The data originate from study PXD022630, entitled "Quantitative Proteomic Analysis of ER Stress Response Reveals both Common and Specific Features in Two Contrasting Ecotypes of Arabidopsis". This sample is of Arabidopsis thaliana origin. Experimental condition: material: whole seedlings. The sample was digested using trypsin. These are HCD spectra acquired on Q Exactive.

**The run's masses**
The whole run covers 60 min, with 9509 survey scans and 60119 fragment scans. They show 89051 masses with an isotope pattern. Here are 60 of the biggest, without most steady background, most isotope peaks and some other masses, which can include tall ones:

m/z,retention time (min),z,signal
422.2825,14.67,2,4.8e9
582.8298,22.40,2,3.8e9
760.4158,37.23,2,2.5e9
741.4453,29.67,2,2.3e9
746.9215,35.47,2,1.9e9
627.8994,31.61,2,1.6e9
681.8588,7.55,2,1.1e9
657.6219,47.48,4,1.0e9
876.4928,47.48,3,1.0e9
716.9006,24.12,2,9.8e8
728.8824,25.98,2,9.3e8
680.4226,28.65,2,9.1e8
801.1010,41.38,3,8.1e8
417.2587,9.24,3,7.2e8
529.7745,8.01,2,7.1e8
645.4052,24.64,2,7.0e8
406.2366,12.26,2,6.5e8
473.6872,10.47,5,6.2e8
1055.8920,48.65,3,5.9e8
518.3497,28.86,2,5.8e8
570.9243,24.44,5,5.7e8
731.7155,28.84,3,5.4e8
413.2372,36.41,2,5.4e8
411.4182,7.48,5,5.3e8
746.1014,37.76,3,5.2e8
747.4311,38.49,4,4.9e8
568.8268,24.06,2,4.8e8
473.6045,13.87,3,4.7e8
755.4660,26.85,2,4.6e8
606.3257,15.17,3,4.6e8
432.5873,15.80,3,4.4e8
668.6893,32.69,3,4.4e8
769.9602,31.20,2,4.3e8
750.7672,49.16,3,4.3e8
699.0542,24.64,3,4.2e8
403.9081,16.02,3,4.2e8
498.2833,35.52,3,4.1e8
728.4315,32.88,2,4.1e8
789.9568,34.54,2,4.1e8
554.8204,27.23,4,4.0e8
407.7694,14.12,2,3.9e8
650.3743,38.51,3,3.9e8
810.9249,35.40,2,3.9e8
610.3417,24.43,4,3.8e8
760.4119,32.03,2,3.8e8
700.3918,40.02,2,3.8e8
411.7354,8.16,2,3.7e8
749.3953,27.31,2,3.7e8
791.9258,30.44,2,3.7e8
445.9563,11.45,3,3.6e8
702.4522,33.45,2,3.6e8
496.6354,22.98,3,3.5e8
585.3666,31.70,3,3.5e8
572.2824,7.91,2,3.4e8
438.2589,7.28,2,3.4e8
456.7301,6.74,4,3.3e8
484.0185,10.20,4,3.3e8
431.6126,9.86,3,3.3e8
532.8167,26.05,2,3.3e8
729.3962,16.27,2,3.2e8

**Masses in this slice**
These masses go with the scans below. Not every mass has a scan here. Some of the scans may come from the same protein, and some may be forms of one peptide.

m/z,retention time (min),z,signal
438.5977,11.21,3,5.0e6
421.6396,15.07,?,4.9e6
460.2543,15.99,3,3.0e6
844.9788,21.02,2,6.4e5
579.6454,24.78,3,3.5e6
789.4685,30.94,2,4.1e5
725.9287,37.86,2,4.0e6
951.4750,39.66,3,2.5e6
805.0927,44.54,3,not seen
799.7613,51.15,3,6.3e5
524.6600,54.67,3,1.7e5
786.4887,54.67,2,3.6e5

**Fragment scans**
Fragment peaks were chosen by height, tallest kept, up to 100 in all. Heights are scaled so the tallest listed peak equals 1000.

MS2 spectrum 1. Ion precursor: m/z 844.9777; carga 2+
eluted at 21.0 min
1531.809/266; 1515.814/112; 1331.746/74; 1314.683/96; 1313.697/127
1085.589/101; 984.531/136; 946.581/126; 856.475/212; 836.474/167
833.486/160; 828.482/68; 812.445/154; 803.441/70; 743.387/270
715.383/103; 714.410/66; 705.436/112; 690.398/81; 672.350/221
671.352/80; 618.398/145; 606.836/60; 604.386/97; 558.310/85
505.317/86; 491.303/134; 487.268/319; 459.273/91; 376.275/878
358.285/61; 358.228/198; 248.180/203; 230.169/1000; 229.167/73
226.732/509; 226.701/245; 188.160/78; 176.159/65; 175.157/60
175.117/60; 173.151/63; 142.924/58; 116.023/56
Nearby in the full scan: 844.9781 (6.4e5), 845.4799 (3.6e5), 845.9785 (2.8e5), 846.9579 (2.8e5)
Leading candidate: [TMT6plex]-QEANALQTLDK[TMT6plex] (prob. 99%)
Assignments:
cleaved tag: 230.17
b(1): 358.23
y(1): 376.28
a(2): 459.27
b(2): 487.27
y(2): 491.30
b(3): 558.31
y(3): 604.39
b(4): 672.35
y(4): 705.44
a(5): 715.38
b(5): 743.39
a(6): 828.48
y(5): 833.49
prec-NH3^2+: 836.47
b(6): 856.48
y(6): 946.58
b(7): 984.53
b(8): 1085.59
b(10): 1313.70
b(10) isotope: 1314.68
y(10): 1331.75

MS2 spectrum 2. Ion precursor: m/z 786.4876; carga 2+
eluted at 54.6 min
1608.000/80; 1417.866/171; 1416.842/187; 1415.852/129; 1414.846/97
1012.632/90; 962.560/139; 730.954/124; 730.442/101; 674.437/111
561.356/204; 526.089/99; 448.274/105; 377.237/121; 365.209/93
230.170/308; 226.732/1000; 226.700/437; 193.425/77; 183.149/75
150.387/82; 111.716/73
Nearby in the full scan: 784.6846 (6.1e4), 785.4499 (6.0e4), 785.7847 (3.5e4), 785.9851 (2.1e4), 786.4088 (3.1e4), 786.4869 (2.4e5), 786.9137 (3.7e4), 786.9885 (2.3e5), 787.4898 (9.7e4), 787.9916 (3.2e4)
Leading candidate: [TMT6plex]-FALLTGELRPLI (prob. 90%)
Assignments:
cleaved tag: 230.17
b(1): 377.24
b(2): 448.27
b(3): 561.36
b(4): 674.44

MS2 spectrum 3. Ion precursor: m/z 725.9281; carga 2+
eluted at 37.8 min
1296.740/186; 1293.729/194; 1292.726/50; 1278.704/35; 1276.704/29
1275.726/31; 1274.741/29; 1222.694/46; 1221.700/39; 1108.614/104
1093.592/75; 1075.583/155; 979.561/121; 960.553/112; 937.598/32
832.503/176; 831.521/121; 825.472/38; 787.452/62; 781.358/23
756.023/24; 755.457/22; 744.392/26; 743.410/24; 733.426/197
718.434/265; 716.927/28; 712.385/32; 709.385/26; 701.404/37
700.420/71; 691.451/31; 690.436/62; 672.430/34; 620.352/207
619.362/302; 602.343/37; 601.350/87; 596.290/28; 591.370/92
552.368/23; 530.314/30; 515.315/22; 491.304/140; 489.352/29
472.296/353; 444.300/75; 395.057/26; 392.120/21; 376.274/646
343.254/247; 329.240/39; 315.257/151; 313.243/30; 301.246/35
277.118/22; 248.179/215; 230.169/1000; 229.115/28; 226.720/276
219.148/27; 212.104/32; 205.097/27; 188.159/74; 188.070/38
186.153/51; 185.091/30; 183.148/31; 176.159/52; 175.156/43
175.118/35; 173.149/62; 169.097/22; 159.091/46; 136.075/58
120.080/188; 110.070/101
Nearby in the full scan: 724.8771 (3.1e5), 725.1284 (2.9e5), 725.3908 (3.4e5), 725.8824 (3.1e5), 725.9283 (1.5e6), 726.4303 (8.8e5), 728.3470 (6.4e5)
Leading candidate: [TMT6plex]-LEFVLEDK[TMT6plex] (prob. 99%)
Assignments:
immonium F: 120.08
cleaved tag: 230.17
int. EF: 277.12
a(1): 315.26
b(1): 343.25
y(1): 376.27
a(2): 444.30
b(2): 472.30
y(2): 491.30
a(3): 591.37
b(3)-H2O: 601.35
y(3)-H2O: 602.34
b(3): 619.36
y(3): 620.35
a(4): 690.44
b(4)-H2O: 700.42
prec-H2O^2+: 716.93
b(4): 718.43
y(4): 733.43
b(5): 831.52
y(5): 832.50
b(6): 960.55
y(6): 979.56
b(7): 1075.58
y(7): 1108.61

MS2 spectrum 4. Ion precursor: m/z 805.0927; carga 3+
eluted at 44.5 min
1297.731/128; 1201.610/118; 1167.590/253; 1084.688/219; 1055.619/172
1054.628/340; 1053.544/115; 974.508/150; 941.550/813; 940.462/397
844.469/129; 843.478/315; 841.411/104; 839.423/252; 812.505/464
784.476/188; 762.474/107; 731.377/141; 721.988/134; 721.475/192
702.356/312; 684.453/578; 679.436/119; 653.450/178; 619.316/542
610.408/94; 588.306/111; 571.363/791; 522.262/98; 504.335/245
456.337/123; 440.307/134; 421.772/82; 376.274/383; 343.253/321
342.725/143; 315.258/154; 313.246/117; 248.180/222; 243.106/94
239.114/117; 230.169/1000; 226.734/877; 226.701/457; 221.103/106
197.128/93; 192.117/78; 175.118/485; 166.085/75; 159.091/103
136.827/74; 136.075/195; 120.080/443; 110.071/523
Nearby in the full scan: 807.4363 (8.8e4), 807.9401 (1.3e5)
Leading candidate: [TMT6plex]-LIDLQEIQNITHM[Oxidation]PFAER (prob. 99%)
Assignments:
immonium H: 110.07
immonium F: 120.08
y(1): 175.12
cleaved tag: 230.17
a(1): 315.26
b(1): 343.25
b(2): 456.34
y(4): 522.26
b(3): 571.36
y(5): 619.32
b(4): 684.45
y(6)-CH4SO: 702.36
b(5): 812.51
y(7)-CH4SO: 839.42
y(8)-CH4SO: 940.46
b(6): 941.55
y(9)-CH4SO: 1053.54
b(7): 1054.63
b(7) isotope: 1055.62
y(10)-CH4SO: 1167.59

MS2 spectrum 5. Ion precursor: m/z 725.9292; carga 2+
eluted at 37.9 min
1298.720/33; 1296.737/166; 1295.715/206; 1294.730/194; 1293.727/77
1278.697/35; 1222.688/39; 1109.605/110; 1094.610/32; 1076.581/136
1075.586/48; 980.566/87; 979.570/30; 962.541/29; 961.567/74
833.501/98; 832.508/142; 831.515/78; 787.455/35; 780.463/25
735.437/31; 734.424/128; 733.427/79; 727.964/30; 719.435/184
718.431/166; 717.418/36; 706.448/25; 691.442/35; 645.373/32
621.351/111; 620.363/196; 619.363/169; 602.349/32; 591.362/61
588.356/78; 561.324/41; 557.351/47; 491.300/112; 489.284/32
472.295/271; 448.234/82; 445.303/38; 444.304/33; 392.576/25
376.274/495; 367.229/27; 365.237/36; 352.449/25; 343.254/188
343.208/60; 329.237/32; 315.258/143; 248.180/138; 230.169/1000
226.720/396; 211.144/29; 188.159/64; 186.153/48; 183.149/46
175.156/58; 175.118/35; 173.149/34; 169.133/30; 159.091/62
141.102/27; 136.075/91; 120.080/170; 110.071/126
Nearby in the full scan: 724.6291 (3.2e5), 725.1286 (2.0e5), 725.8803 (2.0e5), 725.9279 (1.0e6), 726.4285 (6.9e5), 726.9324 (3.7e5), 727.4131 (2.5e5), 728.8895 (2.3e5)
The same precursor as scan 3 and at about the same time. Shared peaks include that scan's b(3), b(4), b(5), b(7), y(1), y(2), y(4) and y(6).
Leading candidate: [TMT6plex]-LEFVLEDK[TMT6plex] (prob. 99%)
Assignments:
immonium F: 120.08
cleaved tag: 230.17
a(1): 315.26
b(1): 343.25
y(1): 376.27
a(2): 444.30
b(2): 472.30
y(2): 491.30
a(3): 591.36
b(3): 619.36
prec-NH3^2+: 717.42
b(4): 718.43
y(4): 733.43
b(5): 831.52
y(6)-NH3: 962.54
y(6): 979.57
b(7): 1075.59

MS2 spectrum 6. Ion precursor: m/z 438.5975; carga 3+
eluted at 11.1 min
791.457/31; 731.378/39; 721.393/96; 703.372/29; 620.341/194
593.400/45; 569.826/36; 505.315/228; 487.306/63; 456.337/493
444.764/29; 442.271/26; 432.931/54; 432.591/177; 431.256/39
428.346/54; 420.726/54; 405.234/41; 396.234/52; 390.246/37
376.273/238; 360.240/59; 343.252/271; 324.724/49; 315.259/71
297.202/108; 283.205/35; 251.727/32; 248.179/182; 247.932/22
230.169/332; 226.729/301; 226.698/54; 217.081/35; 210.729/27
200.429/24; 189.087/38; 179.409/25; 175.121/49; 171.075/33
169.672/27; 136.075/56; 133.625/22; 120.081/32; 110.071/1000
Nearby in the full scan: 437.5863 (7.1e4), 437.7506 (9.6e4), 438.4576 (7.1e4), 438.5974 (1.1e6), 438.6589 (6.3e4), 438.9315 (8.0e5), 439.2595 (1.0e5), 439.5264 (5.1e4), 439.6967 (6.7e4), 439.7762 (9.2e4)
Leading candidate: [TMT6plex]-LLHTDEK[TMT6plex] (prob. 99%)
Assignments:
immonium H: 110.07
int. TD-CO: 189.09
int. TD: 217.08
cleaved tag: 230.17
b(3)^2+: 297.20
a(1): 315.26
b(1): 343.25
y(1): 376.27
b(5)-H2O^2+: 396.23
b(5)^2+: 405.23
y(5)-H2O^2+: 420.73
a(2): 428.35
prec-H2O^3+: 432.59
prec-H2O^3+ isotope: 432.93
b(2): 456.34
y(2)-H2O: 487.31
y(2): 505.32
b(3): 593.40
y(3): 620.34
y(4)-H2O: 703.37
y(4): 721.39
b(5)-H2O: 791.46

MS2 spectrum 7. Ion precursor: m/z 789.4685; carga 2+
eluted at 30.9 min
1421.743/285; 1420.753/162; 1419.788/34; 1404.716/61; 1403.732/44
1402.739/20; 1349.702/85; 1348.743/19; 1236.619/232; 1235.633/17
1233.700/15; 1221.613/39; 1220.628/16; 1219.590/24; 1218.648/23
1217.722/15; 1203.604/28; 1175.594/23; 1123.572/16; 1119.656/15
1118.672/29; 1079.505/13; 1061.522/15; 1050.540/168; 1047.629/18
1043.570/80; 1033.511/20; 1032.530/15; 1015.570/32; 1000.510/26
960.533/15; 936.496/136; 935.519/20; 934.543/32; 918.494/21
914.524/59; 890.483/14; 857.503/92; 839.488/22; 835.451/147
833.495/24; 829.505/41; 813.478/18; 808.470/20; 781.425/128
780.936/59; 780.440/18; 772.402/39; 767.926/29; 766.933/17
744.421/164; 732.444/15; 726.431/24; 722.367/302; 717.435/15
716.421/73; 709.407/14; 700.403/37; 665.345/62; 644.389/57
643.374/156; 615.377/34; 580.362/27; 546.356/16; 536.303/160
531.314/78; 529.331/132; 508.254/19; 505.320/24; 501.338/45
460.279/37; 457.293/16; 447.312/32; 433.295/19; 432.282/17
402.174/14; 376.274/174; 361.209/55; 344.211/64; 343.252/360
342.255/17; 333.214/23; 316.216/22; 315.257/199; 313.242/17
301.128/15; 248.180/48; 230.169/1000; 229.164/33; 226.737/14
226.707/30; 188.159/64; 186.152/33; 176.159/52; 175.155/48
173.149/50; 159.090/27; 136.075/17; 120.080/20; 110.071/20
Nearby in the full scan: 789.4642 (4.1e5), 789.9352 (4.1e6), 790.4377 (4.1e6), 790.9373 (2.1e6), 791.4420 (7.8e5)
Leading candidate: [TMT6plex]-MVALTTNLEK[TMT6plex] (prob. 90%)
Assignments:
cleaved tag: 230.17
a(1): 333.21
b(1): 361.21
y(1): 376.27
a(2): 432.28
b(2): 460.28
y(2): 505.32
b(3): 531.31
b(4): 644.39
y(4): 732.44
prec-NH3^2+: 780.94
y(5): 833.50
y(6): 934.54
b(7): 960.53
y(7): 1047.63
y(8): 1118.67
y(9): 1217.72
Apparently also in the isolation window: [TMT6plex]-LWNTLGEC[Carbamidomethyl]K[TMT6plex] [z=2] - b(2) 529.33, y(2) 536.30, b(3) 643.37, y(3) 665.35, y(4) 722.37, b(4) 744.42, y(5) 835.45, b(5) 857.50, b(6) 914.52, y(6) 936.50, b(7) 1043.57, y(7) 1050.54, b(8) 1203.60, y(8) 1236.62

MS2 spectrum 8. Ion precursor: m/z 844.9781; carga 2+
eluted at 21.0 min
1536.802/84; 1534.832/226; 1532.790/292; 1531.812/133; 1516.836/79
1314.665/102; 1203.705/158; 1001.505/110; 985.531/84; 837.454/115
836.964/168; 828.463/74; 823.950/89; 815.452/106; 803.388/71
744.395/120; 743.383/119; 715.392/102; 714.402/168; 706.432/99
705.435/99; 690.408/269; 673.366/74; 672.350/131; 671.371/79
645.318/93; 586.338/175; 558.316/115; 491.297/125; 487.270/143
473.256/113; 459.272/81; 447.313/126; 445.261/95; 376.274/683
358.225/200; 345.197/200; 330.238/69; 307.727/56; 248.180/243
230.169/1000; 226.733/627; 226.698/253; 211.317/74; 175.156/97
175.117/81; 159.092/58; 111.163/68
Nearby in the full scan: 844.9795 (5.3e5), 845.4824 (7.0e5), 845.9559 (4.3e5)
The same precursor as scan 1 and at about the same time. Recurring here: that scan's b(1), b(2), b(3), b(4), b(5), y(1), y(2) and y(4).
Leading candidate: [TMT6plex]-QEANALQTLDK[TMT6plex] (prob. 99%)
Assignments:
cleaved tag: 230.17
a(1): 330.24
b(1): 358.23
y(1): 376.27
a(2): 459.27
b(2): 487.27
y(2): 491.30
b(3): 558.32
b(4): 672.35
y(4): 705.44
a(5): 715.39
b(5): 743.38

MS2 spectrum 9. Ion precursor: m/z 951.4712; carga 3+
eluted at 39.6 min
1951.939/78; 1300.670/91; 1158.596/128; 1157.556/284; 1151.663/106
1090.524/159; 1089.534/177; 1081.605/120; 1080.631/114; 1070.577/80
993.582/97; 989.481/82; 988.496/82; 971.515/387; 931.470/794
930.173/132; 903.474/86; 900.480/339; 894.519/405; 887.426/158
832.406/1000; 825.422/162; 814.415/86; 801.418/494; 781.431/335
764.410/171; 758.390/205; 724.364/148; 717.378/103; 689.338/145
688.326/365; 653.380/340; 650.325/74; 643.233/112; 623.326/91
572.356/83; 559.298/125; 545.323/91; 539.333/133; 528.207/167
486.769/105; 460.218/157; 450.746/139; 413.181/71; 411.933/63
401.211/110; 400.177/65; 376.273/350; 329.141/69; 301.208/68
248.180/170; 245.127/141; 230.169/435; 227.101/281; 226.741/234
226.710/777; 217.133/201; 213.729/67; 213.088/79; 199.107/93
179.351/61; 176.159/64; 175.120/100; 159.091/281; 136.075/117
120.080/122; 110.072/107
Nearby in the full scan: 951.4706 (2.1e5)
Leading candidate: [TMT6plex]-ALMGDDVPEWDDQASVIQNYK[TMT6plex] (prob. 99%)
Assignments:
immonium Y: 136.08
immonium W: 159.09
cleaved tag: 230.17
b(1): 301.21
y(1): 376.27
int. PEW: 413.18
int. PEWD: 528.21
y(2): 539.33
b(3): 545.32
int. PEWDD: 643.23
y(3): 653.38
y(10)-NH3^2+: 689.34
b(5): 717.38
y(4)-NH3: 764.41
y(4): 781.43
b(6)-H2O: 814.42
b(6): 832.41
y(5): 894.52
a(7): 903.47
b(7): 931.47
y(6): 993.58
y(7): 1080.63
y(8): 1151.66
b(9): 1157.56

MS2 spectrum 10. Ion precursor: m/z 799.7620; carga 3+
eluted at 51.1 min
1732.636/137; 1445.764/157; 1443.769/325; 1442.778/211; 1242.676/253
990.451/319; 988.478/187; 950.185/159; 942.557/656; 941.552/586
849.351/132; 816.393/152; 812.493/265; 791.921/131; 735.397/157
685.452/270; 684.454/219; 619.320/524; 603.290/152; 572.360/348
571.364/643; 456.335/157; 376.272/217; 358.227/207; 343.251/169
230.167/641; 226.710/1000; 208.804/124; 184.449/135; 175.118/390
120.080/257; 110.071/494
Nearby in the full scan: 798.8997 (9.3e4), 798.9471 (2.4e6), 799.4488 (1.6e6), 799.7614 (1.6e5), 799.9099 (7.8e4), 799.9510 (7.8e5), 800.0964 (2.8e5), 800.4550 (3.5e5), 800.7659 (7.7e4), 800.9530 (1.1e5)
Relative to scan 4, this peptide measures about 15.99 Da lighter. Recurring here: that scan's b(1), b(2), b(3), b(4), b(5), b(6), y(1) and y(5).
Leading candidate: [TMT6plex]-LIDLQEIQNITHMPFAER (prob. 99%)
Assignments:
immonium H: 110.07
immonium F: 120.08
y(1): 175.12
cleaved tag: 230.17
b(1): 343.25
b(2): 456.34
b(3): 571.36
b(3) isotope: 572.36
y(5): 619.32
b(4): 684.45
b(5): 812.49
b(6): 941.55
b(6) isotope: 942.56
y(8): 988.48

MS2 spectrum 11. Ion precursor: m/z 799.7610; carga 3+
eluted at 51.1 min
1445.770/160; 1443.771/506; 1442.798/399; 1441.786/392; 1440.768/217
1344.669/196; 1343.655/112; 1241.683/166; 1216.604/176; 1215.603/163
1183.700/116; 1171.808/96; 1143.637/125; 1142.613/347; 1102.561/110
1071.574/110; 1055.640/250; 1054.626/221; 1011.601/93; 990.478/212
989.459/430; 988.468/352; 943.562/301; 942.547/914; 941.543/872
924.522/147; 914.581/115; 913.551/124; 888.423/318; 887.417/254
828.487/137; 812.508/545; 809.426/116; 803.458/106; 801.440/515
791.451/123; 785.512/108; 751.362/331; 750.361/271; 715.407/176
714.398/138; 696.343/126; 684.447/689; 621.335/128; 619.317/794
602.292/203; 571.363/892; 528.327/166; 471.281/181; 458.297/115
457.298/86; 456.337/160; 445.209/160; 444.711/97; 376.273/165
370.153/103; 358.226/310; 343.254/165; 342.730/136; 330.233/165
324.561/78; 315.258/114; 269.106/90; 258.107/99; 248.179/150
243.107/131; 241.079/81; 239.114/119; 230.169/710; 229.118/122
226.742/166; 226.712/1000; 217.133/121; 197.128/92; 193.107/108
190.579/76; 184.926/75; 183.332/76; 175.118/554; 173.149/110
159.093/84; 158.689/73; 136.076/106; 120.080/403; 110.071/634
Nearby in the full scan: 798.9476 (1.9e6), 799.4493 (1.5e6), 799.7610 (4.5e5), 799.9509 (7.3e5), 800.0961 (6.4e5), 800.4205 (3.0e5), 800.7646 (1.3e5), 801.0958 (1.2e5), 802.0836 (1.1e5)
The same precursor as scan 10 and at about the same time. Recurring here: scan 10's b(2), b(3), b(4), b(5), b(6), y(1), y(5) and y(8).
Leading candidate: [TMT6plex]-LIDLQEIQNITHMPFAER (prob. 99%)
Assignments:
immonium H: 110.07
immonium F: 120.08
y(1): 175.12
cleaved tag: 230.17
a(1): 315.26
b(1): 343.25
int. THM: 370.15
int. PFAE: 445.21
b(2): 456.34
b(3): 571.36
y(5)-NH3: 602.29
y(5): 619.32
b(4): 684.45
y(6): 750.36
b(5): 812.51
y(7): 887.42
a(6): 913.55
b(6)-NH3: 924.52
b(6): 941.54
b(6) isotope: 942.55
b(6) 2nd isotope: 943.56
y(8): 988.47
y(8) isotope: 989.46
y(8) 2nd isotope: 990.48
b(7): 1054.63
b(7) isotope: 1055.64
y(10): 1215.60
y(10) isotope: 1216.60
y(11): 1343.66

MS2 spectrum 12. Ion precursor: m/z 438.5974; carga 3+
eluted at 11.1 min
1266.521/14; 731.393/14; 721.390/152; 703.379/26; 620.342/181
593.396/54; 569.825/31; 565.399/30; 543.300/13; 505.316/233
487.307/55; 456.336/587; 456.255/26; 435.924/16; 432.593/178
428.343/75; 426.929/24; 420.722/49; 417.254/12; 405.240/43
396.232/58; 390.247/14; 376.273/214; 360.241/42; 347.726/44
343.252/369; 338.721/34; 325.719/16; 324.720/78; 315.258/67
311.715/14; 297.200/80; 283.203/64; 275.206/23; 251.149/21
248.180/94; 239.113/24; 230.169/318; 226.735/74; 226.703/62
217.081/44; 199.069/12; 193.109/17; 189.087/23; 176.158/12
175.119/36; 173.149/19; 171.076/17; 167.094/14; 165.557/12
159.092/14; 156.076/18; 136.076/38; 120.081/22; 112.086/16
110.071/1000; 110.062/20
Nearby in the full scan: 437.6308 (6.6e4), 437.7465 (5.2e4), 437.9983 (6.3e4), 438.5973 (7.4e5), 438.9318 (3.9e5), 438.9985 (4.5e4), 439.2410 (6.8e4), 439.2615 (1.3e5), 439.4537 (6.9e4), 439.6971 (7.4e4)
The same precursor as scan 6 and at about the same time. Shared peaks include scan 6's b(2), b(3), b(3)^2+, b(5)^2+, y(1), y(2), y(3) and y(4).
Leading candidate: [TMT6plex]-LLHTDEK[TMT6plex] (prob. 99%)
Assignments:
immonium H: 110.07
int. TD-CO: 189.09
int. TD-H2O: 199.07
int. TD: 217.08
cleaved tag: 230.17
int. HT: 239.11
int. LH: 251.15
b(3)^2+: 297.20
a(1): 315.26
b(4)-H2O^2+: 338.72
b(1): 343.25
b(4)^2+: 347.73
y(1): 376.27
b(5)-H2O^2+: 396.23
b(5)^2+: 405.24
y(5)-H2O^2+: 420.72
a(2): 428.34
prec-H2O^3+: 432.59
b(2): 456.34
y(2)-H2O: 487.31
y(2): 505.32
a(3): 565.40
b(3): 593.40
y(3): 620.34
y(4)-H2O: 703.38
y(4): 721.39

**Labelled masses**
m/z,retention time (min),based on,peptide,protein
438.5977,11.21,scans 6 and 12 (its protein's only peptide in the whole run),[TMT6plex]-LLHTDEK[TMT6plex],HINT4 (rests on one peptide)
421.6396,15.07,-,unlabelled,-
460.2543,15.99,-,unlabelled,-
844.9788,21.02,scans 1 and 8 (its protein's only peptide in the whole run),[TMT6plex]-QEANALQTLDK[TMT6plex],VPS32.2 (rests on one peptide)
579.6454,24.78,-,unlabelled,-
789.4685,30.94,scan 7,[TMT6plex]-MVALTTNLEK[TMT6plex],AHASS2
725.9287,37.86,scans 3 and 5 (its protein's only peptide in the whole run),[TMT6plex]-LEFVLEDK[TMT6plex],IMPDH (rests on one peptide)
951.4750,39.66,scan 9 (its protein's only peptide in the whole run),[TMT6plex]-ALMGDDVPEWDDQASVIQNYK[TMT6plex],Nucleolar protein 16 (A0A654E7I8) (rests on one peptide)
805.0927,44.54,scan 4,[TMT6plex]-LIDLQEIQNITHM[Oxidation]PFAER,AHASS2
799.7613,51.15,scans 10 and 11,[TMT6plex]-LIDLQEIQNITHMPFAER,AHASS2
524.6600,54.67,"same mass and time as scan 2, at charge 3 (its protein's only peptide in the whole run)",[TMT6plex]-FALLTGELRPLI,F22I13.140 (rests on one peptide)
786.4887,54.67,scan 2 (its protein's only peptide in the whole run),[TMT6plex]-FALLTGELRPLI,F22I13.140 (rests on one peptide)

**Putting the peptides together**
- Scans 4, 7, 10 and 11: 2 peptides of Acetolactate synthase small subunit 2, chloroplastic (AHASS2, Q9FFF4). These scans cover residues 203-212 and 372-389 of its 477 residues.